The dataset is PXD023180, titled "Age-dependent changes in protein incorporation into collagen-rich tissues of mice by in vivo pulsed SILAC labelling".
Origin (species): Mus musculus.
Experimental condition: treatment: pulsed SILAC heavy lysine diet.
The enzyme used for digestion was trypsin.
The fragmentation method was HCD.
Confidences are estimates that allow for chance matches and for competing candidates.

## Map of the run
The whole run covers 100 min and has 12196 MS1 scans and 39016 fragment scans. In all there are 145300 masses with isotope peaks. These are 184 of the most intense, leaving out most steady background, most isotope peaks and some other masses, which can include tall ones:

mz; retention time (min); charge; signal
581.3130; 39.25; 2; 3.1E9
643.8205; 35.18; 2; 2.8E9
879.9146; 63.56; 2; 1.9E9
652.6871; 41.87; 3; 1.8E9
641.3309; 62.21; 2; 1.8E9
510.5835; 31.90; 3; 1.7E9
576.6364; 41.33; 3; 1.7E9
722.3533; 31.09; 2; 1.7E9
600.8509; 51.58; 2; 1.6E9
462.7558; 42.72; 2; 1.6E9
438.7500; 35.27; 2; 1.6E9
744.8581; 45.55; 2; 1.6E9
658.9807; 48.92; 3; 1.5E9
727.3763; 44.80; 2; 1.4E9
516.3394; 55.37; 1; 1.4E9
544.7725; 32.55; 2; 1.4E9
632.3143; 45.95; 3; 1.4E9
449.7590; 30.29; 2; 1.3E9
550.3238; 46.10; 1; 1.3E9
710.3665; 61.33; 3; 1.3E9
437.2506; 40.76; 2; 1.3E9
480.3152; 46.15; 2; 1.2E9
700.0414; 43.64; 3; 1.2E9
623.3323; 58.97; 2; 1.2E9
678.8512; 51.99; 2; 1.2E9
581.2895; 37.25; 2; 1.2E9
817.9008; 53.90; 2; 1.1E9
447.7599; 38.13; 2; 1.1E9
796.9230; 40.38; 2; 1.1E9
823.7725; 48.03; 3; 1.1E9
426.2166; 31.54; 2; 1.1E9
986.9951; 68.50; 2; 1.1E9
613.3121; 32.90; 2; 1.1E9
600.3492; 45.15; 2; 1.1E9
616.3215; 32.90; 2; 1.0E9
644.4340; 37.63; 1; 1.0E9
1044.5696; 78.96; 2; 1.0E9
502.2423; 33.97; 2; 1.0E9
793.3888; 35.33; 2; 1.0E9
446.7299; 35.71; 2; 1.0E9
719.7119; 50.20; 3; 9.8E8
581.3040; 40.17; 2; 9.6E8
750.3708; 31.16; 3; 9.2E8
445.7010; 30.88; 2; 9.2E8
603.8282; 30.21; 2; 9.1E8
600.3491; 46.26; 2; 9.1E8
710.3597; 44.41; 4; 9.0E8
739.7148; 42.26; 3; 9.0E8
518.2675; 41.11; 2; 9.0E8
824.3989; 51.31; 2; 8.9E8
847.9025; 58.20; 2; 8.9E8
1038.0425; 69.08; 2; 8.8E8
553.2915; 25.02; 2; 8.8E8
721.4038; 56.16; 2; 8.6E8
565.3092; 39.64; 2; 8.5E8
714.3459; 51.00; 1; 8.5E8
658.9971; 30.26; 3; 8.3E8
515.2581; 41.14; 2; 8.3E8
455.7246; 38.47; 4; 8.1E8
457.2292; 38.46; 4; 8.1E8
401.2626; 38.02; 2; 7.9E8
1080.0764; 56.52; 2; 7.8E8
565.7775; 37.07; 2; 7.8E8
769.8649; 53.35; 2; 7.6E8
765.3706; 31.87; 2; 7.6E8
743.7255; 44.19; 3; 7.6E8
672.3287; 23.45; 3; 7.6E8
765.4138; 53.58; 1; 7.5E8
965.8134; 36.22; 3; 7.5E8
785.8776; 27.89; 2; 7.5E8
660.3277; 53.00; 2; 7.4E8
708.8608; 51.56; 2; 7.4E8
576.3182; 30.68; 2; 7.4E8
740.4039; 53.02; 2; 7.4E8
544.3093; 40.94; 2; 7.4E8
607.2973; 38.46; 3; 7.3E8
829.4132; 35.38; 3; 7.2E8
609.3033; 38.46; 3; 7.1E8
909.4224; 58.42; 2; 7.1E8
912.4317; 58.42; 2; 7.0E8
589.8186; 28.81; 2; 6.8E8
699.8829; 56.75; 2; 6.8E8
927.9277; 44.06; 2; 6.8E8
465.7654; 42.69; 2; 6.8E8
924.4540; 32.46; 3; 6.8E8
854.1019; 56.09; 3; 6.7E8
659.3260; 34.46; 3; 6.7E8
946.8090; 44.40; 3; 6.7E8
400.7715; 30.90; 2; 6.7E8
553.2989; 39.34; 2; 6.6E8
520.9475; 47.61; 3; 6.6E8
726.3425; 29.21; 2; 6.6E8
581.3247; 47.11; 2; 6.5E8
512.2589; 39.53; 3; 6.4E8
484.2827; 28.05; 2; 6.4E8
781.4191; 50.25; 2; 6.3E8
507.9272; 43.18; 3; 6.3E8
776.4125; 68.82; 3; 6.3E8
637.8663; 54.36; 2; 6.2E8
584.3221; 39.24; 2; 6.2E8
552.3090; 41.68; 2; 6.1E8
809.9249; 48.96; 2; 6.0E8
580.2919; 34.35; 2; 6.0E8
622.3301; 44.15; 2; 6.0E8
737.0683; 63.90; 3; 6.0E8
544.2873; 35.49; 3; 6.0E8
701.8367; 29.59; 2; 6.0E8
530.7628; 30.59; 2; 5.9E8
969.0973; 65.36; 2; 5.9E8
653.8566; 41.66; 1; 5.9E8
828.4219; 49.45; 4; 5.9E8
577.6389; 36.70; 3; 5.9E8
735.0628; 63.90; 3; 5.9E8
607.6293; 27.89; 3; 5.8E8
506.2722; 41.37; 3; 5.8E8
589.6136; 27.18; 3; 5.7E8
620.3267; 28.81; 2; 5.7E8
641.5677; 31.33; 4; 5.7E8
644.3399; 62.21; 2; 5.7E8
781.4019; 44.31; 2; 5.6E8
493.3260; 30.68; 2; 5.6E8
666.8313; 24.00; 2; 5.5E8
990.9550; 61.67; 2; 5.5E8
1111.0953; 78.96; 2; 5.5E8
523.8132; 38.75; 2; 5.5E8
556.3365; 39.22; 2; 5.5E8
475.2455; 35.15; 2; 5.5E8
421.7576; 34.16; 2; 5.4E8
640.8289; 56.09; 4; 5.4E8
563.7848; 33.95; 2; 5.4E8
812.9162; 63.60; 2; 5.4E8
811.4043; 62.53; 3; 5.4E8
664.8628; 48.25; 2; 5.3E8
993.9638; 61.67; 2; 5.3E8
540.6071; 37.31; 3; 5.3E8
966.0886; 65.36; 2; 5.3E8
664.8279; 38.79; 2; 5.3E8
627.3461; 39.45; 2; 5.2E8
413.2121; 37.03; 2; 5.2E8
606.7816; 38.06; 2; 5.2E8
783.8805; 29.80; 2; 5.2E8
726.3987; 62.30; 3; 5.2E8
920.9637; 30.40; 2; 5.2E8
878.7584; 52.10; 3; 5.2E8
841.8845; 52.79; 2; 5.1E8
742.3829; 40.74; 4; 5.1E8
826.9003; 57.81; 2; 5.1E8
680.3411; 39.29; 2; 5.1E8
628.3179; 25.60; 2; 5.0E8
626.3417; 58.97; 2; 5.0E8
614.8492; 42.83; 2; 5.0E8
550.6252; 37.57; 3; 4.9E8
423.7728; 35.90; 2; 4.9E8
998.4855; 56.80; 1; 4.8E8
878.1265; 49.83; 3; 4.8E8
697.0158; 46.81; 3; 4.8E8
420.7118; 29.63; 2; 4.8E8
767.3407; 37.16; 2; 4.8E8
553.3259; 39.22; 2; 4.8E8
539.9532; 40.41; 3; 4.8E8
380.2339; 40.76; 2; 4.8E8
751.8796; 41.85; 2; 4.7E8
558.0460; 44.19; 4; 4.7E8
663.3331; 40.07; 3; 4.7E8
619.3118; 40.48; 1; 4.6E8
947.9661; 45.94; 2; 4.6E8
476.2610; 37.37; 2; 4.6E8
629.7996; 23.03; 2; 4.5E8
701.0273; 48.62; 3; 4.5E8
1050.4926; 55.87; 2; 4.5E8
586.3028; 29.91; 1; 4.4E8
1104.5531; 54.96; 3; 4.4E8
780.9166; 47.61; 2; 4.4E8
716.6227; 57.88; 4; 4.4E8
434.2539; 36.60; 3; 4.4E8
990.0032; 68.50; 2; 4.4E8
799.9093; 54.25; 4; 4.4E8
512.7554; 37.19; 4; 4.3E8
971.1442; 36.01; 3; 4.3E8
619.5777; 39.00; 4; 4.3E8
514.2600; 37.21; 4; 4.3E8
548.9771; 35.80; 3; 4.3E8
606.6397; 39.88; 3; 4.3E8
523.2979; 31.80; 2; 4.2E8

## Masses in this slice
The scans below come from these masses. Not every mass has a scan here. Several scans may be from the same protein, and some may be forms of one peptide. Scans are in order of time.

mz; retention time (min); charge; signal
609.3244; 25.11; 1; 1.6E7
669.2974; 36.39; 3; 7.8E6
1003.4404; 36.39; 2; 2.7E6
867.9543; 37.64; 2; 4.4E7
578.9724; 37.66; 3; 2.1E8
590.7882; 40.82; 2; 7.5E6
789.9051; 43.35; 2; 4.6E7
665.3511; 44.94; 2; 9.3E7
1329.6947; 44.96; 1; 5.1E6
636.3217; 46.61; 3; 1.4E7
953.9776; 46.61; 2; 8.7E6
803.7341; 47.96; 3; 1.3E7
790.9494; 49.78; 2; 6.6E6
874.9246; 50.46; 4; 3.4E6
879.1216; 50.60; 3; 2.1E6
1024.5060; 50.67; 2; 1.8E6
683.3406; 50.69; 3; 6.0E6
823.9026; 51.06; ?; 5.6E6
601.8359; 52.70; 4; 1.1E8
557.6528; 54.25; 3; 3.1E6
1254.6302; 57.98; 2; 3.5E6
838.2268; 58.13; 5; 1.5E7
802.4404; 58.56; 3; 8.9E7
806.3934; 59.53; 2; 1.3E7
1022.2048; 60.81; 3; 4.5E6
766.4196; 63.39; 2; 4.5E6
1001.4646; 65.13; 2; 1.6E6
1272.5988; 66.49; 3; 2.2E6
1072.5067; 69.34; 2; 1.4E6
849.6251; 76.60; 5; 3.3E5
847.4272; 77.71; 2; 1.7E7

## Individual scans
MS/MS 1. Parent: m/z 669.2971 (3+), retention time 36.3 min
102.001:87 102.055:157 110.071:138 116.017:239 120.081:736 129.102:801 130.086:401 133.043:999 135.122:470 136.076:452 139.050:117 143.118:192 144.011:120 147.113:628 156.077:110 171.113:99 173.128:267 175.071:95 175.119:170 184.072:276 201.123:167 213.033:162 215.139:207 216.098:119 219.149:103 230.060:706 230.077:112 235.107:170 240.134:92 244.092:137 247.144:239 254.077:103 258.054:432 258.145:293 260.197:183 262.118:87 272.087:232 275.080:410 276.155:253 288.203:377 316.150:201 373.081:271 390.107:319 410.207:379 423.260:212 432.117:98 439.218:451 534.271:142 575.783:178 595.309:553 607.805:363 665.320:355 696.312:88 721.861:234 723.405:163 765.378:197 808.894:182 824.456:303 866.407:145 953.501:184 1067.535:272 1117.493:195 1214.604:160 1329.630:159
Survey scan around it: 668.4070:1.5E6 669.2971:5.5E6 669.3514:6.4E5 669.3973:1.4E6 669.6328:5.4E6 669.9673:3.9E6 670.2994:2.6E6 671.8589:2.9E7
Best candidate: C(+57.02)NDSSLDFNETKGVYEK
How sure: 99%
From: Sarcoplasmic/endoplasmic reticulum calcium ATPase 1 (Atp2a1, Q8R429)
Annotated peaks: 102.06 is Imm-E | 120.08 is Imm-F | 129.10 is y1-H2O | 130.09 is y1-NH3 | 133.04 is a1 | 136.08 is Imm-Y | 147.11 is y1 | 173.13 is internal SL-CO | 175.07 is internal SS | 201.12 is internal SL | 216.10 is internal NE-CO | 230.08 is internal ND | 244.09 is internal NE | 258.05 is b2-NH3 | 258.15 is y2-H2O | 262.12 is internal FN | 275.08 is b2 | 276.16 is y2 | 316.15 is internal SLD | 373.08 is b3-NH3 | 390.11 is b3 | 439.22 is y3 | 534.27 is y9(2+) | 595.31 is y5 | 607.81 is y10(2+) | 665.32 is y11(2+) | 721.86 is y12(2+) | 723.41 is y6 | 765.38 is y13(2+) | 808.89 is y14(2+) | 824.46 is y7 | 866.41 is y15(2+) | 953.50 is y8 | 1067.54 is y9 | 1214.60 is y10 | 1329.63 is y11

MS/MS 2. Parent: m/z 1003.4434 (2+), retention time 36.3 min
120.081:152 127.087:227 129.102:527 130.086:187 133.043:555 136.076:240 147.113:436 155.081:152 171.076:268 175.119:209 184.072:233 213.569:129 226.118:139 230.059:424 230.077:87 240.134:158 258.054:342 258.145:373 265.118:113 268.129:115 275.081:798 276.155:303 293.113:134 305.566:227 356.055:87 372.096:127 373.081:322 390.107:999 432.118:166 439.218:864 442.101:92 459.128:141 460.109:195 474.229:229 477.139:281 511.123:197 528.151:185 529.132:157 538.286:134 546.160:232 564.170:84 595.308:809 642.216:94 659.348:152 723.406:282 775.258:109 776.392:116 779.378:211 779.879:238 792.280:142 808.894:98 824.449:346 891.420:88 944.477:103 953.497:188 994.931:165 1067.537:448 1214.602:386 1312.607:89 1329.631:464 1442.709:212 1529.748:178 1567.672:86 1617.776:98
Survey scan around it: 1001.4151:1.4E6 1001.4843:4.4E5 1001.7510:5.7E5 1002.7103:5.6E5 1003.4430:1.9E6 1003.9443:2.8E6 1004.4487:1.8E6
Same neutral mass as scan 1, at another charge and at about the same time. The peaks in common include scan 1's y5, y6, y7, y8, y9, y10, y11 and y14(2+).
Best candidate: C(+57.02)NDSSLDFNETKGVYEK
How sure: 99%
From: Sarcoplasmic/endoplasmic reticulum calcium ATPase 1 (Atp2a1, Q8R429)
Annotated peaks: 120.08 is Imm-F | 129.10 is y1-H2O | 130.09 is y1-NH3 | 133.04 is a1 | 136.08 is Imm-Y | 147.11 is y1 | 230.08 is internal ND | 258.05 is b2-NH3 | 258.15 is y2-H2O | 265.12 is internal YE-CO | 275.08 is b2 | 276.16 is y2 | 293.11 is internal YE | 372.10 is b3-H2O | 373.08 is b3-NH3 | 390.11 is b3 | 439.22 is y3 | 459.13 is b4-H2O | 460.11 is b4-NH3 | 477.14 is b4 | 538.29 is y4 | 546.16 is b5-H2O | 564.17 is b5 | 595.31 is y5 | 723.41 is y6 | 775.26 is b7-NH3 | 792.28 is b7 | 808.89 is y14(2+) | 824.45 is y7 | 953.50 is y8 | 994.93 is precursor-NH3(2+) | 1067.54 is y9 | 1214.60 is y10 | 1312.61 is y11-NH3 | 1329.63 is y11 | 1442.71 is y12 | 1529.75 is y13 | 1567.67 is b14

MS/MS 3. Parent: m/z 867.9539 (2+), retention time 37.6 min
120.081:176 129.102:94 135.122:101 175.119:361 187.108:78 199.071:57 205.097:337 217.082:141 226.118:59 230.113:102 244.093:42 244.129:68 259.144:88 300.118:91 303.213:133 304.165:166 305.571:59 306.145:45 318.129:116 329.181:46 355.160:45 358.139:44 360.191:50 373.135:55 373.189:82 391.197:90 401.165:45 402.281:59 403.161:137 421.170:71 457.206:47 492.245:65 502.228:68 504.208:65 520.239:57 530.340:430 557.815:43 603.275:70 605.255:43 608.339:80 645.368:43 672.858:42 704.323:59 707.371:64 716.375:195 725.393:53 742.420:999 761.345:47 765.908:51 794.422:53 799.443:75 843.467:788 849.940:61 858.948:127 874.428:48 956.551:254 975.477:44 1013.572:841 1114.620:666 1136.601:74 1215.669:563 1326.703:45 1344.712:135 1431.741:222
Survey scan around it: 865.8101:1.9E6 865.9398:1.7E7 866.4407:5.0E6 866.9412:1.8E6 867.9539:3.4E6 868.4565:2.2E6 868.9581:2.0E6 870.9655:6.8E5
Best candidate: FGVSETTGLTPDQVKR
How sure: 99%
From: Sarcoplasmic/endoplasmic reticulum calcium ATPase 1 (Atp2a1, Q8R429)
Annotated peaks: 120.08 is Imm-F | 175.12 is y1 | 187.11 is internal VS | 199.07 is internal SE-H2O | 205.10 is b2 | 217.08 is internal SE | 226.12 is internal GVS-H2O | 244.09 is internal DQ | 244.13 is internal GVS | 300.12 is internal SET-H2O | 303.21 is y2 | 304.17 is b3 | 318.13 is internal SET | 373.19 is b4-H2O | 391.20 is b4 | 402.28 is y3 | 492.25 is a5 | 502.23 is b5-H2O | 520.24 is b5 | 530.34 is y4 | 557.82 is y10(2+) | 603.28 is b6-H2O | 608.34 is y11(2+) | 645.37 is y5 | 672.86 is y12(2+) | 704.32 is b7-H2O | 707.37 is y13-H2O(2+) | 716.38 is y13(2+) | 725.39 is y6-NH3 | 742.42 is y6 | 761.35 is b8-H2O | 765.91 is y14(2+) | 794.42 is y15(2+) | 843.47 is y7 | 858.95 is precursor-H2O(2+) | 874.43 is b9-H2O | 956.55 is y8 | 975.48 is b10-H2O | 1013.57 is y9 | 1114.62 is y10 | 1215.67 is y11 | 1326.70 is y12-H2O | 1344.71 is y12 | 1431.74 is y13

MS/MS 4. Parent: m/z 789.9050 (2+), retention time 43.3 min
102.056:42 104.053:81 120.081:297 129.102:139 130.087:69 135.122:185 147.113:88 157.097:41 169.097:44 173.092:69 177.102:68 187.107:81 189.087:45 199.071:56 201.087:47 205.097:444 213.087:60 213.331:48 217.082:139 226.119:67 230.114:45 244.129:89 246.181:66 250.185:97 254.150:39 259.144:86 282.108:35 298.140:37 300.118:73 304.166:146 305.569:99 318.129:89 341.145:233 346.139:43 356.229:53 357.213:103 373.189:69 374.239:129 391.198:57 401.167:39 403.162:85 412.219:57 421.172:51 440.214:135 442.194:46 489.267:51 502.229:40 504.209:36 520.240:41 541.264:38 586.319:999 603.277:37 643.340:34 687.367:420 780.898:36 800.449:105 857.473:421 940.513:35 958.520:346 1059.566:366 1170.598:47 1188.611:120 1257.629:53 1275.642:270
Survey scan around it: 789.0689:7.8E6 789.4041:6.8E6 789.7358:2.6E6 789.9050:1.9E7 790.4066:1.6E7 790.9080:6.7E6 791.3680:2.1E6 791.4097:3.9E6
Against scan 3, this peptide measures about 156.10 Da lighter. The peaks in common include scan 3's b2, b3, b4 and b5. Moved by the same mass: that scan's y2 to 147.11 (y1 here), y3 to 246.18 (y2 here), y4 to 374.24 (y3 here), y5 to 489.27 (y4 here), y6 to 586.32 (y5 here).
Best candidate: FGVSETTGLTPDQVK
How sure: 99%
From: Sarcoplasmic/endoplasmic reticulum calcium ATPase 1 (Atp2a1, Q8R429)
Annotated peaks: 102.06 is Imm-E | 120.08 is Imm-F | 129.10 is y1-H2O | 130.09 is y1-NH3 | 147.11 is y1 | 157.10 is internal GV | 169.10 is internal VS-H2O | 177.10 is a2 | 187.11 is internal VS | 189.09 is internal SE-CO | 199.07 is internal SE-H2O | 205.10 is b2 | 213.09 is internal PD | 217.08 is internal SE | 226.12 is internal GVS-H2O | 244.13 is internal GVS | 246.18 is y2 | 300.12 is internal SET-H2O | 304.17 is b3 | 318.13 is internal SET | 341.15 is internal PDQ | 356.23 is y3-H2O | 357.21 is y3-NH3 | 373.19 is b4-H2O | 374.24 is y3 | 391.20 is b4 | 440.21 is internal PDQV | 442.19 is internal TPDQ | 489.27 is y4 | 502.23 is b5-H2O | 520.24 is b5 | 586.32 is y5 | 603.28 is b6-H2O | 687.37 is y6 | 780.90 is precursor-H2O(2+) | 800.45 is y7 | 857.47 is y8 | 940.51 is y9-H2O | 958.52 is y9 | 1059.57 is y10 | 1170.60 is y11-H2O | 1188.61 is y11 | 1257.63 is y12-H2O | 1275.64 is y12

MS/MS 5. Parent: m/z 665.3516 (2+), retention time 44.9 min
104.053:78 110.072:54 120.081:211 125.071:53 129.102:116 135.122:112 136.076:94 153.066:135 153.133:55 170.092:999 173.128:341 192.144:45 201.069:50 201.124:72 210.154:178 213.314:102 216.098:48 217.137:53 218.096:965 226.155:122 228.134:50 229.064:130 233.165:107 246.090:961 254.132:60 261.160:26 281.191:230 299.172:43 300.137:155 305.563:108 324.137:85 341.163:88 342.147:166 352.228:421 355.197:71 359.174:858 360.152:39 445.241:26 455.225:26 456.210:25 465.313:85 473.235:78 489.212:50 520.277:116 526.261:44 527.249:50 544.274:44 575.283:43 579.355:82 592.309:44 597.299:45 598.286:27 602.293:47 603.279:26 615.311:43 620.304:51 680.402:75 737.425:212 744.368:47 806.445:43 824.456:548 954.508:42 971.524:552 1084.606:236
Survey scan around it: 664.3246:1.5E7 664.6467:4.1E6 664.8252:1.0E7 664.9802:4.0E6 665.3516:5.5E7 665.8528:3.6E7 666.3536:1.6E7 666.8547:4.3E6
Best candidate: NMLFSGTNIAAGK(+6.02)
How sure: 99%
From: Sarcoplasmic/endoplasmic reticulum calcium ATPase 1 (Atp2a1, Q8R429) (or a close relative)
Annotated peaks: 104.05 is Imm-M | 120.08 is Imm-F | 135.12 is y1-H2O | 153.13 is y1 | 192.14 is y2-H2O | 210.15 is y2 | 216.10 is internal TN | 218.10 is a2 | 228.13 is internal NI | 229.06 is b2-NH3 | 233.17 is internal LF-CO | 246.09 is b2 | 261.16 is internal LF | 281.19 is y3 | 299.17 is internal NIA | 341.16 is b3-H2O | 342.15 is b3-NH3 | 352.23 is y4 | 359.17 is b3 | 360.15 is internal SGTN | 465.31 is y5 | 489.21 is b4-NH3 | 579.36 is y6 | 680.40 is y7 | 737.43 is y8 | 806.45 is y9-H2O | 824.46 is y9 | 971.52 is y10 | 1084.61 is y11

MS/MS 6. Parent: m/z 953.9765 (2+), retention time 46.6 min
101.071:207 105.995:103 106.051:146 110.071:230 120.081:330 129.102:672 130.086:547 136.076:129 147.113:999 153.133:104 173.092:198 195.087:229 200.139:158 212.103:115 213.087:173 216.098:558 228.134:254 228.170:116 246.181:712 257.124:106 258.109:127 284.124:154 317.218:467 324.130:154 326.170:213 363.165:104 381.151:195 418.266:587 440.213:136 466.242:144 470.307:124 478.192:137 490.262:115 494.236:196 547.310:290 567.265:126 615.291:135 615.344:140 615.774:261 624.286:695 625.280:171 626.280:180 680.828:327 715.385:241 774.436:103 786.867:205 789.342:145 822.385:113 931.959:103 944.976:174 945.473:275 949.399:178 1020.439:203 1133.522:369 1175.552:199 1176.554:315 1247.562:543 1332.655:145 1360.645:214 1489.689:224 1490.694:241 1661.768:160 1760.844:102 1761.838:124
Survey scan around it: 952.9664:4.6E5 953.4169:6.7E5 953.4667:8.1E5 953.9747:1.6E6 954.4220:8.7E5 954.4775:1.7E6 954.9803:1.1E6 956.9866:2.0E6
Best candidate: TNFDAERDALNIETAVK
How sure: 99%
From: Annexin A2 (Anxa2, P07356)
Annotated peaks: 120.08 is Imm-F | 129.10 is y1-H2O | 130.09 is y1-NH3 | 147.11 is y1 | 173.09 is internal TA | 200.14 is internal LN-CO | 216.10 is b2 | 228.13 is internal LN | 228.17 is y2-H2O | 246.18 is y2 | 317.22 is y3 | 363.17 is b3 | 418.27 is y4 | 478.19 is b4 | 547.31 is y5 | 567.27 is b10(2+) | 615.34 is y11(2+) | 615.77 is b11-NH3(2+) | 624.29 is b11(2+) | 680.83 is b12(2+) | 715.39 is y13(2+) | 774.44 is y7 | 786.87 is b14-H2O(2+) | 822.39 is b15-H2O(2+) | 944.98 is precursor-H2O(2+) | 945.47 is precursor-NH3(2+) | 949.40 is b8 | 1020.44 is b9 | 1133.52 is b10 | 1247.56 is b11 | 1332.66 is a12 | 1360.65 is b12 | 1489.69 is b13 | 1490.69 is b13 iso1 | 1661.77 is b15 | 1760.84 is b16 | 1761.84 is b16 iso1

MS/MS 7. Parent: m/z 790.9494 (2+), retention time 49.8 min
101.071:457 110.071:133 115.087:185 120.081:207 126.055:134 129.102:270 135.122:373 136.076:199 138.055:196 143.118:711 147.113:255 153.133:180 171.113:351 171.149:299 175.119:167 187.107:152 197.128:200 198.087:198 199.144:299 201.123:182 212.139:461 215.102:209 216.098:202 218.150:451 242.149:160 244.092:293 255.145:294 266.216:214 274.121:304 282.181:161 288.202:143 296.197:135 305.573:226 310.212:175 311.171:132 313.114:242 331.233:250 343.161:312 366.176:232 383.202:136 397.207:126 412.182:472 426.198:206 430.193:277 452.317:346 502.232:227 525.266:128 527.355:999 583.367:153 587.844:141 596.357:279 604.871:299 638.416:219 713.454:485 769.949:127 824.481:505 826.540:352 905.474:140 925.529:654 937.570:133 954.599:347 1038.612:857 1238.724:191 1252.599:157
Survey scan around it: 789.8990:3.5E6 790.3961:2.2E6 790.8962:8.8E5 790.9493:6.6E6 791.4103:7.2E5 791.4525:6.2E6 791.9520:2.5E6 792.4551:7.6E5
Best candidate: VDQSILTGESVSVIK(+6.02)
How sure: 99%
From: Sarcoplasmic/endoplasmic reticulum calcium ATPase 1 (Atp2a1, Q8R429) (or a close relative)
Annotated peaks: 101.07 is Imm-Q | 135.12 is y1-H2O | 153.13 is y1 | 187.11 is a2 | 215.10 is b2 | 266.22 is y2 | 343.16 is b3 | 412.18 is b4-H2O | 430.19 is b4 | 452.32 is y4 | 525.27 is b5-H2O | 638.42 is y6 | 824.48 is y8 | 925.53 is y9 | 1038.61 is y10 | 1238.72 is y12

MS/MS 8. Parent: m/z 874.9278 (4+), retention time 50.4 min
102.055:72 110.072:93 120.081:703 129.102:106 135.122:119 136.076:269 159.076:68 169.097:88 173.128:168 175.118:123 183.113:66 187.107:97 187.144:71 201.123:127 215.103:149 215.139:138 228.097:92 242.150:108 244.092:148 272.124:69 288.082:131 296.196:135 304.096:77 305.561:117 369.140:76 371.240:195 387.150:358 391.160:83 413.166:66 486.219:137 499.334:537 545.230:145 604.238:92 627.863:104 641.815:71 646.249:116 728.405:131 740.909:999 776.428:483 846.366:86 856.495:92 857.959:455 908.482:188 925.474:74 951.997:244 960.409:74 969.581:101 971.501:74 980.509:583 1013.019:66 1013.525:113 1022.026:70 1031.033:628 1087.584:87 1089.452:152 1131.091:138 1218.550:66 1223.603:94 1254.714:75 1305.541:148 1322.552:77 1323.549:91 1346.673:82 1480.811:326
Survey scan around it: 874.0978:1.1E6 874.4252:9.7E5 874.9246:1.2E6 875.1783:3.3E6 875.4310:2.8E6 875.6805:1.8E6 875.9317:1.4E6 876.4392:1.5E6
Best candidate: VDGDVC(+57.02)SLNEFSITGSTYAPEGEVLKNDKPVR
How sure: 99%
From: Sarcoplasmic/endoplasmic reticulum calcium ATPase 1 (Atp2a1, Q8R429)
Annotated peaks: 102.06 is Imm-E | 120.08 is Imm-F | 136.08 is Imm-Y | 159.08 is internal TG | 169.10 is internal AP | 173.13 is internal SL-CO | 175.12 is y1 | 183.11 is internal SL-H2O | 187.11 is a2 | 187.14 is internal IT-CO | 201.12 is internal SL | 215.10 is b2 | 215.14 is internal IT | 244.09 is internal NE | 272.12 is b3 | 288.08 is internal DGD | 369.14 is b4-H2O | 371.24 is y3 | 387.15 is b4 | 391.16 is internal NEF | 413.17 is internal PEGE | 486.22 is b5 | 499.33 is y4 | 627.86 is y11(2+) | 646.25 is b6 | 728.41 is y6 | 740.91 is y13(2+) | 776.43 is y14(2+) | 846.37 is b8 | 856.50 is y7 | 857.96 is y15(2+) | 908.48 is y16(2+) | 952.00 is y17(2+) | 960.41 is b9 | 969.58 is y8 | 971.50 is y18-H2O(2+) | 980.51 is y18(2+) | 1022.03 is y19-H2O(2+) | 1031.03 is y19(2+) | 1087.58 is y20(2+) | 1089.45 is b10 | 1131.09 is y21(2+) | 1254.71 is y11 | 1305.54 is b12-H2O | 1323.55 is b12 | 1480.81 is y13

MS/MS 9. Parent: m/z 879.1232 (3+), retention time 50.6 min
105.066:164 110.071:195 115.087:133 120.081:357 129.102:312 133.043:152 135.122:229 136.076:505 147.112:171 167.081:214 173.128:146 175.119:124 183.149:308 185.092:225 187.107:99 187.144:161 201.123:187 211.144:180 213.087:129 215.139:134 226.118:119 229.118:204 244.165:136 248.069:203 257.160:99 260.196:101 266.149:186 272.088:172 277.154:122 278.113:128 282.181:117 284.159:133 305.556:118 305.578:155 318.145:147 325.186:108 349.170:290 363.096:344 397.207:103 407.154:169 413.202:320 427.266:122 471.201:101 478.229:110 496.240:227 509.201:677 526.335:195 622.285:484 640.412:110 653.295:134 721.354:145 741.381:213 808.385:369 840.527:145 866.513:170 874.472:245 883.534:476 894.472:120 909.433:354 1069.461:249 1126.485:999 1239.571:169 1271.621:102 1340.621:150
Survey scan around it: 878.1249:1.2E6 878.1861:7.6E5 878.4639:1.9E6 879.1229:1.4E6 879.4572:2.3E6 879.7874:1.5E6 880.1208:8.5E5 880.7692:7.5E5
Best candidate: KNAIVR(+0.98)SLPSVETLGC(+57.02)TSVIC(+57.02)SDK
How sure: 90%
From: Sarcoplasmic/endoplasmic reticulum calcium ATPase 1 (Atp2a1, Q8R429) (or a close relative)
Annotated peaks: 129.10 is y1-H2O | 133.04 is Imm-C(cam) | 147.11 is y1 | 226.12 is b2-NH3 | 266.15 is internal PSV-H2O | 284.16 is internal PSV | 349.17 is y3 | 363.10 is internal C(+57.02)SD | 413.20 is internal PSVE | 427.27 is b4 | 509.20 is y4 | 526.34 is b5 | 622.29 is y5 | 721.35 is y6 | 808.39 is y7 | 866.51 is b8-NH3 | 883.53 is b8 | 909.43 is y8 | 1069.46 is y9 | 1126.49 is y10 | 1239.57 is y11 | 1340.62 is y12

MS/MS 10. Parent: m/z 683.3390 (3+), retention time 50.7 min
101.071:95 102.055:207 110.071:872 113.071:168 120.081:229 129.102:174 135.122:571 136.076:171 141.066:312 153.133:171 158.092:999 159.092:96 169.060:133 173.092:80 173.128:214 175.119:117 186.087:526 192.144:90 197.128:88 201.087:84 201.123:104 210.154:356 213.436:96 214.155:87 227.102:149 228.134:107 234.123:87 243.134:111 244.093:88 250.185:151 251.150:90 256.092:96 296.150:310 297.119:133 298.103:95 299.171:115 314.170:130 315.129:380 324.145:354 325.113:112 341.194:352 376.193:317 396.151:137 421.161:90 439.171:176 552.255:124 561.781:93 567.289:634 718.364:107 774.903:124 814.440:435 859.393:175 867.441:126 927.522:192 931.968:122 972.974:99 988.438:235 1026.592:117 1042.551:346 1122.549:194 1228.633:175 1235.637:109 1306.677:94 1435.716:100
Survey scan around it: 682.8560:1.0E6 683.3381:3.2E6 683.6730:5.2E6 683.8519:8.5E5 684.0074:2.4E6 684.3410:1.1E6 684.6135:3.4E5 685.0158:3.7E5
Best candidate: NAENAIEALK(+6.02)EYEPEMGK(+6.02)
How sure: 99%
From: Sarcoplasmic/endoplasmic reticulum calcium ATPase 1 (Atp2a1, Q8R429) (or a close relative)
Annotated peaks: 102.06 is Imm-E | 135.12 is y1-H2O | 136.08 is Imm-Y | 153.13 is y1 | 158.09 is a2 | 169.06 is b2-NH3 | 173.09 is internal AE-CO | 186.09 is b2 | 192.14 is y2-H2O | 201.09 is internal AE | 210.15 is y2 | 227.10 is internal EP | 243.13 is internal IE | 244.09 is internal EN | 297.12 is b3-H2O | 298.10 is b3-NH3 | 299.17 is internal NAI | 314.17 is internal AIE | 315.13 is b3 | 341.19 is y3 | 561.78 is y9(2+) | 567.29 is y5 | 718.36 is y12(2+) | 774.90 is y13(2+) | 859.39 is y7 | 867.44 is y15(2+) | 931.97 is y16(2+) | 988.44 is y8 | 1042.55 is b10-H2O | 1122.55 is y9 | 1235.64 is y10 | 1306.68 is y11 | 1435.72 is y12

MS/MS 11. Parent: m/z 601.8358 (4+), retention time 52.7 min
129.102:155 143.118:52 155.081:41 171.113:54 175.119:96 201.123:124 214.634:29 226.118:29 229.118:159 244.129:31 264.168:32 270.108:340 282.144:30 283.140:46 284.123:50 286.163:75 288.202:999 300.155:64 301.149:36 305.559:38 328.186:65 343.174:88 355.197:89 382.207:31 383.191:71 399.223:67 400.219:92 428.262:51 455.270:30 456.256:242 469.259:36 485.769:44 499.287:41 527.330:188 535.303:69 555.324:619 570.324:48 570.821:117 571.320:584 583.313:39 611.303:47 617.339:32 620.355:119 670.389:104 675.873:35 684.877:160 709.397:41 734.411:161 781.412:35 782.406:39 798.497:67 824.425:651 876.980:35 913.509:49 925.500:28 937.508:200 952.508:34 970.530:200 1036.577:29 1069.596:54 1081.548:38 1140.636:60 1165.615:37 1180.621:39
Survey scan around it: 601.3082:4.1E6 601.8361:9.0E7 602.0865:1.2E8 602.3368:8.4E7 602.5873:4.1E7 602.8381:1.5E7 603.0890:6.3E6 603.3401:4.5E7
Best candidate: ARDIVPGDIVEVAVGDKVPADIR
How sure: 50%
Next best: ARDIVPGDIVEVAVGDKVPADLR 50%
These differ only by I and L, which have the same mass.
From: Sarcoplasmic/endoplasmic reticulum calcium ATPase 1 (Atp2a1, Q8R429) (or a close relative)
Annotated peaks, taking the likeliest candidate: 143.12 is internal VA-CO | 155.08 is internal PG | 171.11 is internal VA | 175.12 is y1 | 201.12 is internal DI-CO | 229.12 is internal DI | 244.13 is internal DK | 270.11 is internal PGD | 282.14 is internal EVA-H2O | 284.12 is internal PAD | 286.16 is y5(2+) | 288.20 is y2 | 300.16 is internal EVA | 301.15 is internal GDK | 328.19 is internal DIV | 343.17 is b3 | 383.19 is internal PGDI | 399.22 is internal VEVA | 400.22 is internal VGDK | 428.26 is a4 | 456.26 is b4 | 469.26 is b9(2+) | 485.77 is y9(2+) | 527.33 is a5 | 535.30 is y10(2+) | 555.32 is b5 | 570.82 is y11(2+) | 571.32 is y5 | 583.31 is b11(2+) | 611.30 is internal PGDIVE | 617.34 is y18(3+) | 620.36 is y12(2+) | 670.39 is y6 | 675.87 is y13-H2O(2+) | 684.88 is y13(2+) | 709.40 is b7 | 734.41 is y14(2+) | 824.43 is b8 | 876.98 is y17(2+) | 913.51 is y8 | 925.50 is y18(2+) | 937.51 is b9 | 970.53 is y9 | 1036.58 is b10 | 1069.60 is y10 | 1140.64 is y11 | 1165.62 is b11

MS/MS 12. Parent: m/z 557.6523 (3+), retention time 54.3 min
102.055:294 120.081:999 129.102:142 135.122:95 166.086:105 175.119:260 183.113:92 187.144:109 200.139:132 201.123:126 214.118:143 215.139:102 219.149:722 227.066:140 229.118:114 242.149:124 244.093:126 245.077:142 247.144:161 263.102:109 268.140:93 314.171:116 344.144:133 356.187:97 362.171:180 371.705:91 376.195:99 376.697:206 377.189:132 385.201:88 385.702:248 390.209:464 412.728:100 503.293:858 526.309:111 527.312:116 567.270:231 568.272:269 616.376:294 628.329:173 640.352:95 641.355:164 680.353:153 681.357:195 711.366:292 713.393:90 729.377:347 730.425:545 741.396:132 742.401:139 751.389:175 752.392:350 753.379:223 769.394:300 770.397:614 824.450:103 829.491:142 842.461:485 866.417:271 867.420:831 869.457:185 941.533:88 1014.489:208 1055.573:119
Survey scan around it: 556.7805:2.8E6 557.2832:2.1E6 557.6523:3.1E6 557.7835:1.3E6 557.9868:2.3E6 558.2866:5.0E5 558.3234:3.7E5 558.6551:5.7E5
Best candidate: KGVDEVTIVNILTNR
How sure: 99%
From: Annexin A2 (Anxa2, P07356)
Annotated peaks: 102.06 is Imm-E | 175.12 is y1 | 344.14 is internal VDE | 356.19 is b7-H2O(2+) | 390.21 is y3 | 412.73 is b8-H2O(2+) | 503.29 is y4 | 616.38 is y5 | 628.33 is b6 | 711.37 is b7-H2O | 713.39 is y6-NH3 | 729.38 is b7 | 730.43 is y6 | 824.45 is b8-H2O | 829.49 is y7 | 842.46 is b8 | 941.53 is b9 | 1055.57 is b10

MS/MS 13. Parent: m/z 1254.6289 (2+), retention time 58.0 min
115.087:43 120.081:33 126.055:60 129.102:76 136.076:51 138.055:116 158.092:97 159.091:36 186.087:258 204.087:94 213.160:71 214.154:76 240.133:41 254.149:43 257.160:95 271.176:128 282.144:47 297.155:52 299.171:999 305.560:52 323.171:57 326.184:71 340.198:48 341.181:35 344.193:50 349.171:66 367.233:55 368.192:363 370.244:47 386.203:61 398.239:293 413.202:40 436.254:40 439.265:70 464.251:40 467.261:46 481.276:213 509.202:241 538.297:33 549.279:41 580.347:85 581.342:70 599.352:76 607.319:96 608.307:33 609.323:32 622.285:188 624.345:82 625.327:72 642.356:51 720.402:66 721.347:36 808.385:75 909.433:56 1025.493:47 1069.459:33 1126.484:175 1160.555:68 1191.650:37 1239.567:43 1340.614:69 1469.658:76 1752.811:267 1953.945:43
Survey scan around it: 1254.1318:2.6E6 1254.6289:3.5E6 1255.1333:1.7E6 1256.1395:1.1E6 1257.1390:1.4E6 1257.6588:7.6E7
Best candidate: N(+0.98)AIVRSLPSVETLGC(+57.02)TSVIC(+57.02)SDK selected as M+1
How sure: 60%
Next best: NAIVRSLPSVETLGC(+57.02)TSVIC(+57.02)SDK selected as M+2 25%
A deamidated peptide is hard to tell from a heavier isotope of the unmodified one.
From: Sarcoplasmic/endoplasmic reticulum calcium ATPase 1 (Atp2a1, Q8R429) (or a close relative)
Annotated peaks, taking the likeliest candidate: 129.10 is y1-H2O | 282.14 is b3-H2O | 349.17 is y3 | 413.20 is internal PSVE | 509.20 is y4 | 538.30 is b5-NH3 | 622.29 is y5 | 624.35 is b6-H2O | 625.33 is b6-NH3 | 642.36 is b6 | 721.35 is y6 | 808.39 is y7 | 909.43 is y8 | 1069.46 is y9 | 1126.48 is y10 | 1239.57 is y11 | 1340.61 is y12 | 1469.66 is y13 | 1752.81 is y16

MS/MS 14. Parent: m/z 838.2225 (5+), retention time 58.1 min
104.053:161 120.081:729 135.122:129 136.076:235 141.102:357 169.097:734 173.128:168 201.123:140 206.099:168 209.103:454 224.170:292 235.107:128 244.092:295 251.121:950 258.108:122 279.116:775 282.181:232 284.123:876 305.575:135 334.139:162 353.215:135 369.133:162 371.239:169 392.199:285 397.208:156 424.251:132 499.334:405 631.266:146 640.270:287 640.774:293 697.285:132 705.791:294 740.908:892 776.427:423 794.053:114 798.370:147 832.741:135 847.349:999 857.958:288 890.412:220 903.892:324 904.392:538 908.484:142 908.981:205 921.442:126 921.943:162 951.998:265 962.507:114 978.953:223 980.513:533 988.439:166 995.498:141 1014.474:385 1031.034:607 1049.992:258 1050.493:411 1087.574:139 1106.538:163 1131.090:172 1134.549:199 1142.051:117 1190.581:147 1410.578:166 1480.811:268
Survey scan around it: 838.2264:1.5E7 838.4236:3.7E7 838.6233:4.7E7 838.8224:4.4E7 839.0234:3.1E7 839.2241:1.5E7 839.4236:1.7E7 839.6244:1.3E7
Against scan 8, this peptide measures about 690.39 Da heavier. Shared peaks include scan 8's y14(2+), y15(2+), y16(2+), y17(2+), y18(2+), y19(2+), y20(2+) and y21(2+). Moved by the same mass: scan 8's b3 to 962.51 (b8 here).
Best candidate: MFIIDKVDGDVCSLNEFSITGSTYAPEGEVLKNDKPVR
How sure: 90%
From: Sarcoplasmic/endoplasmic reticulum calcium ATPase 1 (Atp2a1, Q8R429)
Annotated peaks: 104.05 is Imm-M | 120.08 is Imm-F | 136.08 is Imm-Y | 141.10 is internal AP-CO | 169.10 is internal AP | 173.13 is internal SL-CO | 201.12 is internal SL | 235.11 is internal FS | 244.09 is internal NE | 251.12 is a2 | 279.12 is b2 | 284.12 is internal PEG | 371.24 is y3 | 392.20 is b3 | 499.33 is y4 | 740.91 is y13(2+) | 776.43 is y14(2+) | 857.96 is y15(2+) | 890.41 is b16(2+) | 908.48 is y16(2+) | 908.98 is y16(2+) iso1 | 952.00 is y17(2+) | 962.51 is b8 | 980.51 is y18(2+) | 1031.03 is y19(2+) | 1087.57 is y20(2+) | 1131.09 is y21(2+) | 1134.55 is b10 | 1480.81 is y13

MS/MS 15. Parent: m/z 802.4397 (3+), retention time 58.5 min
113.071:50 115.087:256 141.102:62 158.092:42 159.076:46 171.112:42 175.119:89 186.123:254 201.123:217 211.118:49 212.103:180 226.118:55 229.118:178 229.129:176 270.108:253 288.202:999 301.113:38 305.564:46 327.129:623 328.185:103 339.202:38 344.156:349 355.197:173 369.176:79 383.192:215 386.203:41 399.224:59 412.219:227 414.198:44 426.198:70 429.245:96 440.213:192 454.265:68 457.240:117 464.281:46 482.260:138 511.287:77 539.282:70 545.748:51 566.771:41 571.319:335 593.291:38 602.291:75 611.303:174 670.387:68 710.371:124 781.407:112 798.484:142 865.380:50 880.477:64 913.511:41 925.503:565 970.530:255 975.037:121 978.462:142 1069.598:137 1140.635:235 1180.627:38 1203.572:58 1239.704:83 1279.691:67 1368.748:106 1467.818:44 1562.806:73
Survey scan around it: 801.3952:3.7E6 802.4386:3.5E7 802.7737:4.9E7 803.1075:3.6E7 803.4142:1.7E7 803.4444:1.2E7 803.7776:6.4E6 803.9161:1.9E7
Best candidate: AR(+0.98)DIVPGDIVEVAVGDKVPADIR
How sure: 45%
Next best: AR(+0.98)DIVPGDIVEVAVGDKVPADLR 45%
These differ only by I and L, which have the same mass.
From: Sarcoplasmic/endoplasmic reticulum calcium ATPase 1 (Atp2a1, Q8R429) (or a close relative)
Annotated peaks, taking the likeliest candidate: 158.09 is y1-NH3 | 171.11 is internal VA | 175.12 is y1 | 201.12 is internal DI-CO | 211.12 is b2-H2O | 212.10 is b2-NH3 | 229.12 is internal DI | 229.13 is b2 | 270.11 is internal PGD | 288.20 is y2 | 327.13 is b3-NH3 | 328.19 is internal DIV | 344.16 is b3 | 369.18 is internal VPGD | 383.19 is internal PGDI | 386.20 is y3-NH3 | 399.22 is internal VEVA | 429.25 is a4 | 440.21 is b4-NH3 | 457.24 is b4 | 482.26 is internal PGDIV | 539.28 is b5-NH3 | 571.32 is y5 | 611.30 is internal PGDIVE | 670.39 is y6 | 798.48 is y7 | 913.51 is y8 | 925.50 is y18(2+) | 970.53 is y9 | 975.04 is y19(2+) | 1069.60 is y10 | 1140.64 is y11 | 1239.70 is y12 | 1368.75 is y13 | 1467.82 is y14

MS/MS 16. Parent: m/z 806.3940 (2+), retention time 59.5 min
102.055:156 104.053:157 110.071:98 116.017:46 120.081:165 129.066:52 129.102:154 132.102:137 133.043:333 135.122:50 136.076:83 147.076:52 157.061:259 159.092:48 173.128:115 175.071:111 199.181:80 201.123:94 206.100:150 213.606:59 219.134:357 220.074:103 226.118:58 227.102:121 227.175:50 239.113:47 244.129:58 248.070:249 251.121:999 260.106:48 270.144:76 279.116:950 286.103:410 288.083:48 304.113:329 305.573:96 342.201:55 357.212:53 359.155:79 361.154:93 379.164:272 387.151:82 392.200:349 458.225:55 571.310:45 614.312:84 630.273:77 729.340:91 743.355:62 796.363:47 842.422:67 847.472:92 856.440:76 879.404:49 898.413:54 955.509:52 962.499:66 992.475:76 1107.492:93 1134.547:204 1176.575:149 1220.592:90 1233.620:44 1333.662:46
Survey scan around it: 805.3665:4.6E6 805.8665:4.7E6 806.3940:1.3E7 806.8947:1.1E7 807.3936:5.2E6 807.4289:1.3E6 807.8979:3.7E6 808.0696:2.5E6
Compared with scan 14, the neutral mass is about 2575.30 Da lighter. The peaks in common include scan 14's b2, b3, b8 and b10.
Best candidate: MFIIDKVDGDVC(+57.02)SL
How sure: 99%
From: Sarcoplasmic/endoplasmic reticulum calcium ATPase 1 (Atp2a1, Q8R429)
Annotated peaks: 104.05 is Imm-M | 120.08 is Imm-F | 132.10 is y1 | 133.04 is Imm-C(cam) | 199.18 is internal II-CO | 201.12 is y2-H2O | 219.13 is y2 | 220.07 is internal C(+57.02)S-CO | 227.18 is internal II | 244.13 is internal DK | 248.07 is internal C(+57.02)S | 251.12 is a2 | 260.11 is internal VC(+57.02) | 279.12 is b2 | 288.08 is internal DGD | 342.20 is internal IID | 357.21 is internal IDK | 361.15 is y3-H2O | 379.16 is y3 | 387.15 is internal VDGD | 392.20 is b3 | 458.23 is internal DKVD | 847.47 is b7 | 962.50 is b8 | 992.48 is y9 | 1107.49 is y10 | 1134.55 is b10 | 1220.59 is y11 | 1233.62 is b11 | 1333.66 is y12

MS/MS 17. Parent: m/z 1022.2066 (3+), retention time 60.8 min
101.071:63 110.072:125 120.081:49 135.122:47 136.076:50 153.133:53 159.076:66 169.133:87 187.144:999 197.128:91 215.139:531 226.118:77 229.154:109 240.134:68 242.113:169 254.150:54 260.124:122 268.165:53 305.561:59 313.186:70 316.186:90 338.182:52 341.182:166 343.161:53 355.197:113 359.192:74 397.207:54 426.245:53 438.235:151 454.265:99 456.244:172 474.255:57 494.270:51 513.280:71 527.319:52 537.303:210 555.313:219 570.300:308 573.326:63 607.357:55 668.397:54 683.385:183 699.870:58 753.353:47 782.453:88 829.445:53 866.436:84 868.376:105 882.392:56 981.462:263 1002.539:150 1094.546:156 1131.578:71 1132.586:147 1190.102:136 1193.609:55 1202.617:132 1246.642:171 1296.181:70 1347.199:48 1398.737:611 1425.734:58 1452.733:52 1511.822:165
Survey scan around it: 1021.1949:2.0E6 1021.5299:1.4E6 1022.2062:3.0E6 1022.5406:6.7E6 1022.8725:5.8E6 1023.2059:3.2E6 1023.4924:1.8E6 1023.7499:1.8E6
Best candidate: TLTGTVIDSGDGVTHVIPVAEGYVIGSC(+57.02)IK(+6.02)
How sure: 99%
From: Actin-related protein 3 (Actr3, Q99JY9)
Annotated peaks: 110.07 is Imm-H | 135.12 is y1-H2O | 136.08 is Imm-Y | 153.13 is y1 | 159.08 is internal TG | 187.14 is a2 | 197.13 is b2-H2O | 215.14 is b2 | 242.11 is internal TGT-H2O | 260.12 is internal TGT | 268.17 is internal PVA | 316.19 is b3 | 338.18 is internal VTH | 355.20 is b4-H2O | 359.19 is internal TGTV | 397.21 is internal PVAE | 426.25 is y3 | 456.24 is b5-H2O | 474.26 is b5 | 513.28 is y4 | 555.31 is b6-H2O | 570.30 is y5 | 573.33 is b6 | 668.40 is b7-H2O | 683.39 is y6 | 699.87 is y13(2+) | 782.45 is y7 | 1002.54 is y9 | 1131.58 is y10 | 1132.59 is y22(2+) | 1190.10 is y23(2+) | 1202.62 is y11 | 1246.64 is y24(2+) | 1296.18 is y25(2+) | 1398.74 is y13 | 1425.73 is y28(2+) | 1511.82 is y14

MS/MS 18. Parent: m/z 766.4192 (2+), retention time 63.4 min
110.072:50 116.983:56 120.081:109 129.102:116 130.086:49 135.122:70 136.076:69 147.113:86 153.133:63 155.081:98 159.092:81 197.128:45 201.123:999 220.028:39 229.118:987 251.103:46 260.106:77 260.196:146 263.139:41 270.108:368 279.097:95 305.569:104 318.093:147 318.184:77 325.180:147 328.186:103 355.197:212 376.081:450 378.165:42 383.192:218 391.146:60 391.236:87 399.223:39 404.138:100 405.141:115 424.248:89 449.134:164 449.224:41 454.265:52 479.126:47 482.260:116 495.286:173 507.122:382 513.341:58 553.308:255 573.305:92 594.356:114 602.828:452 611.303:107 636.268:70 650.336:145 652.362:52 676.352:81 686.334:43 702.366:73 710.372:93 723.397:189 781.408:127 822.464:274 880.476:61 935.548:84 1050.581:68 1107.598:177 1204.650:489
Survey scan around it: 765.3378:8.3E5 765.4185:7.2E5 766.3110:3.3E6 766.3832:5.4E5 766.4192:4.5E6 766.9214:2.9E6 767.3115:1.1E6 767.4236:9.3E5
Best candidate: DIVPGDIVEVAVGDK(+6.02)
How sure: 99%
From: Sarcoplasmic/endoplasmic reticulum calcium ATPase 1 (Atp2a1, Q8R429) (or a close relative)
Annotated peaks: 135.12 is y1-H2O | 153.13 is y1 | 155.08 is internal PG | 197.13 is internal VP | 201.12 is a2 | 229.12 is b2 | 270.11 is internal PGD | 325.18 is y3 | 328.19 is b3 | 383.19 is internal PGDI | 399.22 is internal VEVA | 424.25 is y4 | 454.27 is a5 | 482.26 is b5 | 495.29 is y5 | 594.36 is y6 | 602.83 is y12(2+) | 611.30 is internal PGDIVE | 652.36 is y13(2+) | 710.37 is b7 | 723.40 is y7 | 822.46 is y8 | 935.55 is y9 | 1050.58 is y10 | 1107.60 is y11 | 1204.65 is y12

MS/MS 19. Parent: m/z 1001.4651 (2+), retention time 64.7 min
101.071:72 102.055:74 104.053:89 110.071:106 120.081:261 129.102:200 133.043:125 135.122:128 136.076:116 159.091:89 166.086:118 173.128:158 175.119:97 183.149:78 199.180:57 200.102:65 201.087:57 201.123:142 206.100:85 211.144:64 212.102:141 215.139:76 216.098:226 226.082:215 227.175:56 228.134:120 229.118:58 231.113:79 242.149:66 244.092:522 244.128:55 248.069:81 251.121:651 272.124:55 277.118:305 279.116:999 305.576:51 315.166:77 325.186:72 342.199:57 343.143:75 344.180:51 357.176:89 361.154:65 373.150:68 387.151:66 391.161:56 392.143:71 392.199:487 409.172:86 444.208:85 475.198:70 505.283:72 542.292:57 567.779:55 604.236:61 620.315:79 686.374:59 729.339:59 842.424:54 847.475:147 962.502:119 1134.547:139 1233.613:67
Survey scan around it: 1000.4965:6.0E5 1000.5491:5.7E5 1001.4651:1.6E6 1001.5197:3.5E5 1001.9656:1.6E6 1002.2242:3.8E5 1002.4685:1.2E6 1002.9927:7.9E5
Relative to scan 16, the neutral mass is about 390.14 Da heavier. Shared peaks include that scan's b2, b3, b7, b8, b10 and b11.
Best candidate: MFIIDKVDGDVC(+57.02)SLNEF
How sure: 99%
From: Sarcoplasmic/endoplasmic reticulum calcium ATPase 1 (Atp2a1, Q8R429)
Annotated peaks: 102.06 is Imm-E | 104.05 is Imm-M | 120.08 is Imm-F | 133.04 is Imm-C(cam) | 166.09 is y1 | 173.13 is internal SL-CO | 199.18 is internal II-CO | 201.12 is internal SL | 216.10 is internal NE-CO | 226.08 is internal NE-H2O | 227.18 is internal II | 228.13 is internal LN | 229.12 is internal ID | 244.09 is internal NE | 244.13 is internal DK | 248.07 is internal C(+57.02)S | 251.12 is a2 | 272.12 is internal VDG | 277.12 is y2-H2O | 279.12 is b2 | 315.17 is internal SLN | 343.14 is internal C(+57.02)SL-H2O | 357.18 is internal LNE | 361.15 is internal C(+57.02)SL | 387.15 is internal VDGD | 391.16 is y3-H2O | 392.14 is y3-NH3 | 392.20 is b3 | 409.17 is y3 | 444.21 is internal SLNE | 475.20 is internal C(+57.02)SLN | 505.28 is b4 | 567.78 is b10(2+) | 620.32 is b5 | 847.48 is b7 | 962.50 is b8 | 1134.55 is b10 | 1233.61 is b11

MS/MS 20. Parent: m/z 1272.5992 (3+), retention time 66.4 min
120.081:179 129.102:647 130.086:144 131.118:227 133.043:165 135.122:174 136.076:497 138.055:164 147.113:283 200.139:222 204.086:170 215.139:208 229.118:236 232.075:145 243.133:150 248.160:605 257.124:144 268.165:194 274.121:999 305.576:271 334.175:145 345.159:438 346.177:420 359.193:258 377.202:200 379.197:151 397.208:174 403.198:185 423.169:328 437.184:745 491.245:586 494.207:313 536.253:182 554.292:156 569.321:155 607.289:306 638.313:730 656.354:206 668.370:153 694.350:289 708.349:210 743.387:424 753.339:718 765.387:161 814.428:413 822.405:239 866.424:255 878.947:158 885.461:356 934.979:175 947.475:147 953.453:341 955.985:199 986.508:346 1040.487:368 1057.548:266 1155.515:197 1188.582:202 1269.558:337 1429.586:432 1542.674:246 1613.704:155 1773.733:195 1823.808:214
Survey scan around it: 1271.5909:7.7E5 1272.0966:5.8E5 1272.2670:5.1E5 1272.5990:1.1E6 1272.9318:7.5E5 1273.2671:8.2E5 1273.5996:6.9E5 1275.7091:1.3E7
Best candidate: N(+0.98)DKPVRAGQYDGLVELATIC(+57.02)ALC(+57.02)NDSSLDFNETK selected as M+1
How sure: 80%
Next best: NDKPVRAGQ(+0.98)YDGLVELATIC(+57.02)ALC(+57.02)NDSSLDFNETK selected as M+1 10%
From: Sarcoplasmic/endoplasmic reticulum calcium ATPase 1 (Atp2a1, Q8R429)
Annotated peaks, taking the likeliest candidate: 120.08 is Imm-F | 129.10 is y1-H2O | 130.09 is y1-NH3 | 133.04 is Imm-C(cam) | 136.08 is Imm-Y | 147.11 is y1 | 215.14 is internal TI | 229.12 is internal VE | 232.08 is internal C(+57.02)A | 243.13 is internal EL | 248.16 is y2 | 257.12 is internal AGQ | 274.12 is internal IC(+57.02) | 345.16 is internal IC(+57.02)A | 359.19 is y3-H2O | 377.20 is y3 | 491.25 is y4 | 638.31 is y5 | 694.35 is b6-NH3 | 708.35 is b13(2+) | 753.34 is y6 | 765.39 is b7-NH3 | 822.41 is b15(2+) | 866.42 is y7 | 878.95 is b16(2+) | 953.45 is y8 | 955.99 is b18-H2O(2+) | 1040.49 is y9 | 1155.52 is y10 | 1269.56 is y11 | 1429.59 is y12 | 1542.67 is y13 | 1613.70 is y14 | 1773.73 is y15

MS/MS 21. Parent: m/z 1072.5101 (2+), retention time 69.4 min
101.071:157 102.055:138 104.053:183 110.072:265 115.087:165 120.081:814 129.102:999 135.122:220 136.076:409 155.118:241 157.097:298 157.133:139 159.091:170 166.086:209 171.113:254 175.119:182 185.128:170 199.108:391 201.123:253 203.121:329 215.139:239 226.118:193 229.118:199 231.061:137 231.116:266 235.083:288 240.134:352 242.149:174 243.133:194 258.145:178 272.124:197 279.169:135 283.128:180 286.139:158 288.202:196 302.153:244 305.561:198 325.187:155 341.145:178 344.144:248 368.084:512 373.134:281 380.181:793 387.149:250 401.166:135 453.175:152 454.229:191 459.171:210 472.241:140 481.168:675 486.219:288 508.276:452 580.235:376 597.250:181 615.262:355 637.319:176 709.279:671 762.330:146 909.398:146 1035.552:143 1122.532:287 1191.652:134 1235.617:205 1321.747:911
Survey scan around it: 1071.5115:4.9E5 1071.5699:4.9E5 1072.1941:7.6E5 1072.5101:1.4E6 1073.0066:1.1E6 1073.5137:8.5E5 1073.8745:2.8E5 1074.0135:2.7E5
Best candidate: GVDDLDFFIGDEAIEKPTY
How sure: 99%
From: Actin-related protein 3 (Actr3, Q99JY9)
Annotated peaks: 102.06 is Imm-E | 120.08 is Imm-F | 129.10 is a2 | 136.08 is Imm-Y | 157.10 is b2 | 272.12 is b3 | 283.13 is y2 | 286.14 is internal IGD | 344.14 is internal DDL | 373.13 is internal GDEA | 380.18 is y3 | 387.15 is b4 | 459.17 is internal DDLD | 508.28 is y4 | 597.25 is b6-H2O | 615.26 is b6 | 637.32 is y5 | 762.33 is b7 | 909.40 is b8 | 1122.53 is y10 | 1235.62 is y11

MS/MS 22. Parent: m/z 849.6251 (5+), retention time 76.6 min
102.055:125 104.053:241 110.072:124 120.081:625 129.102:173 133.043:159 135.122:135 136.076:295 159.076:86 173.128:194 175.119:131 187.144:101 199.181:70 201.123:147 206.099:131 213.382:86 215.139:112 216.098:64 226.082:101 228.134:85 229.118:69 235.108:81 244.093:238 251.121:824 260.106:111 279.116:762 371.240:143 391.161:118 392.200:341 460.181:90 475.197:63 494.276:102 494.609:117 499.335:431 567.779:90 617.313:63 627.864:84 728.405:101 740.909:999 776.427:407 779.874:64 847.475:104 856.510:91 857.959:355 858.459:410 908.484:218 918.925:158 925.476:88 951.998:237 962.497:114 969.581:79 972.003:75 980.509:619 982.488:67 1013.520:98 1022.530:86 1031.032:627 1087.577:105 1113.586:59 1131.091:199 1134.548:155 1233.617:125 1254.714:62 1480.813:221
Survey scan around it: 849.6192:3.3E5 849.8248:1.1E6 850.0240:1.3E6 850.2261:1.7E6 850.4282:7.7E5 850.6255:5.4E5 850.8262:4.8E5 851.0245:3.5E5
Relative to scan 14, the neutral mass is about 57.01 Da heavier. Recurring here: scan 14's y14(2+), y15(2+), y16(2+), y17(2+), y18(2+), y19(2+), y20(2+) and y21(2+). Moved by the same mass, divided by the ion's charge: scan 14's b16(2+) to 918.93.
Best candidate: MFIIDKVDGDVC(+57.02)SLNEFSITGSTYAPEGEVLKNDKPVR
How sure: 99%
From: Sarcoplasmic/endoplasmic reticulum calcium ATPase 1 (Atp2a1, Q8R429)
Annotated peaks: 102.06 is Imm-E | 104.05 is Imm-M | 120.08 is Imm-F | 133.04 is Imm-C(cam) | 136.08 is Imm-Y | 159.08 is internal TG | 173.13 is internal SL-CO | 175.12 is y1 | 187.14 is internal IT-CO | 201.12 is internal SL | 215.14 is internal IT | 216.10 is internal NE-CO | 226.08 is internal NE-H2O | 228.13 is internal LN | 229.12 is internal ID | 235.11 is internal FS | 244.09 is internal NE | 251.12 is a2 | 260.11 is internal VC(+57.02) | 279.12 is b2 | 371.24 is y3 | 391.16 is internal NEF | 392.20 is b3 | 475.20 is internal C(+57.02)SLN | 494.28 is y13(3+) | 494.61 is y13(3+) iso1 | 499.34 is y4 | 567.78 is b10(2+) | 617.31 is b11(2+) | 627.86 is y11(2+) | 728.41 is y6 | 740.91 is y13(2+) | 776.43 is y14(2+) | 847.48 is b7 | 857.96 is y15(2+) | 858.46 is y15(2+) iso1 | 908.48 is y16(2+) | 918.93 is b16(2+) | 952.00 is y17(2+) | 962.50 is b8 | 969.58 is y8 | 972.00 is y18-NH3(2+) | 980.51 is y18(2+) | 1031.03 is y19(2+) | 1087.58 is y20(2+) | 1131.09 is y21(2+) | 1134.55 is b10 | 1233.62 is b11 | 1254.71 is y11 | 1480.81 is y13

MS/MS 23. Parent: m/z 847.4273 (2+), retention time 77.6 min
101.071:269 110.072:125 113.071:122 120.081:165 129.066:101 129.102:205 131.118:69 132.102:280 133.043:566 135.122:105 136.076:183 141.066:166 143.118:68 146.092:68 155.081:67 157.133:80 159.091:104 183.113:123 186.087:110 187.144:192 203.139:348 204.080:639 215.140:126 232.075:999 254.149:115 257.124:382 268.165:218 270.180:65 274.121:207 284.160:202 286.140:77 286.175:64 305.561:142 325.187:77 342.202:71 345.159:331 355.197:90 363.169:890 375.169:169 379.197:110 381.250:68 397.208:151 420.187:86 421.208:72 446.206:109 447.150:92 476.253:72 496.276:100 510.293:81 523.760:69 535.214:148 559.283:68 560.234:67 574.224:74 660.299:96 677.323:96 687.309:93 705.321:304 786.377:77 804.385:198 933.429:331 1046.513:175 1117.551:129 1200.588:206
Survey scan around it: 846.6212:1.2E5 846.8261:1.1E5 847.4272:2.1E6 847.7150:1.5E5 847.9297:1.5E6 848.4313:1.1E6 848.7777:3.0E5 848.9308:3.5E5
Best candidate: AGQYDGLVELATIC(+57.02)AL
How sure: 99%
From: Sarcoplasmic/endoplasmic reticulum calcium ATPase 1 (Atp2a1, Q8R429)
Annotated peaks: 101.07 is a2 | 129.07 is b2 | 132.10 is y1 | 133.04 is Imm-C(cam) | 136.08 is Imm-Y | 203.14 is y2 | 257.12 is b3 | 268.17 is internal LAT-H2O | 270.18 is internal GLV | 286.14 is internal DGL | 286.18 is internal LAT | 342.20 is internal LVE | 345.16 is y3-H2O | 363.17 is y3 | 375.17 is internal TIC(+57.02) | 420.19 is b4 | 446.21 is internal ATIC(+57.02) | 476.25 is y4 | 535.21 is b5 | 574.22 is b6-H2O | 677.32 is a7 | 687.31 is b7-H2O | 705.32 is b7 | 786.38 is b8-H2O | 804.39 is b8 | 933.43 is b9 | 1046.51 is b10 | 1117.55 is b11 | 1200.59 is b12-H2O

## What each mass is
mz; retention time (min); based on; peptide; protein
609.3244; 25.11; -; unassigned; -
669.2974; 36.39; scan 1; C(+57.02)NDSSLDFNETKGVYEK; Atp2a1
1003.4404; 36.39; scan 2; C(+57.02)NDSSLDFNETKGVYEK; Atp2a1
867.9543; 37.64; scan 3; FGVSETTGLTPDQVKR; Atp2a1
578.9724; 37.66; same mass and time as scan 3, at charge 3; FGVSETTGLTPDQVKR; Atp2a1
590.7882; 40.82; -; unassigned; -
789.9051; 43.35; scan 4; FGVSETTGLTPDQVK; Atp2a1
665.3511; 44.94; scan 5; NMLFSGTNIAAGK(+6.02); Atp2a1 (or a close relative)
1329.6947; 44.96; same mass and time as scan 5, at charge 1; NMLFSGTNIAAGK(+6.02); Atp2a1 (or a close relative)
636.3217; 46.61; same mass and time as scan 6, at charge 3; TNFDAERDALNIETAVK; Anxa2
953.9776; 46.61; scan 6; TNFDAERDALNIETAVK; Anxa2
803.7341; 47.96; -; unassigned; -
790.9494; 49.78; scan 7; VDQSILTGESVSVIK(+6.02); Atp2a1 (or a close relative)
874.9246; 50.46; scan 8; VDGDVC(+57.02)SLNEFSITGSTYAPEGEVLKNDKPVR; Atp2a1
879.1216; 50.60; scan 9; KNAIVR(+0.98)SLPSVETLGC(+57.02)TSVIC(+57.02)SDK; Atp2a1 (or a close relative)
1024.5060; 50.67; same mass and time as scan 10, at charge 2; NAENAIEALK(+6.02)EYEPEMGK(+6.02); Atp2a1 (or a close relative)
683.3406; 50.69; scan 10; NAENAIEALK(+6.02)EYEPEMGK(+6.02); Atp2a1 (or a close relative)
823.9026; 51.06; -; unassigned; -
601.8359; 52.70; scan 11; ARDIVPGDIVEVAVGDKVPADIR (I or L uncertain); Atp2a1 (or a close relative)
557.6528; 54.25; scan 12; KGVDEVTIVNILTNR; Anxa2
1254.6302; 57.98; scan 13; N(+0.98)AIVRSLPSVETLGC(+57.02)TSVIC(+57.02)SDK selected as M+1 (uncertain); Atp2a1 (or a close relative)
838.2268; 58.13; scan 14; MFIIDKVDGDVCSLNEFSITGSTYAPEGEVLKNDKPVR; Atp2a1
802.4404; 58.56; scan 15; AR(+0.98)DIVPGDIVEVAVGDKVPADIR (I or L uncertain); Atp2a1 (or a close relative)
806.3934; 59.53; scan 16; MFIIDKVDGDVC(+57.02)SL; Atp2a1
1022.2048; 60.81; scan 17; TLTGTVIDSGDGVTHVIPVAEGYVIGSC(+57.02)IK(+6.02); Actr3
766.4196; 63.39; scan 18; DIVPGDIVEVAVGDK(+6.02); Atp2a1 (or a close relative)
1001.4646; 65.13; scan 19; MFIIDKVDGDVC(+57.02)SLNEF; Atp2a1
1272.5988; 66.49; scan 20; N(+0.98)DKPVRAGQYDGLVELATIC(+57.02)ALC(+57.02)NDSSLDFNETK selected as M+1 (uncertain); Atp2a1
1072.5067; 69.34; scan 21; GVDDLDFFIGDEAIEKPTY; Actr3
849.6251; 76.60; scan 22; MFIIDKVDGDVC(+57.02)SLNEFSITGSTYAPEGEVLKNDKPVR; Atp2a1
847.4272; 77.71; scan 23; AGQYDGLVELATIC(+57.02)AL; Atp2a1

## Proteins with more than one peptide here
- Scans 1, 2, 3, 4, 5, 7, 8, 9, 10, 11, 13, 14, 15, 16, 18, 19, 20, 22 and 23: 16 peptides of Sarcoplasmic/endoplasmic reticulum calcium ATPase 1 (Atp2a1, Q8R429). These scans cover residues 16-31, 111-128, 142-164, 175-189, 206-218, 329-352 and 366-436 of its 994 residues. 7 of the peptides could also come from a close relative.
- Scans 6 and 12: 2 peptides of Annexin A2 (Anxa2, P07356). These scans cover residues 31-47 and 49-63 of its 339 residues.
- Scans 17 and 21: 2 peptides of Actin-related protein 3 (Actr3, Q99JY9). These scans cover residues 54-72 and 162-191 of its 418 residues.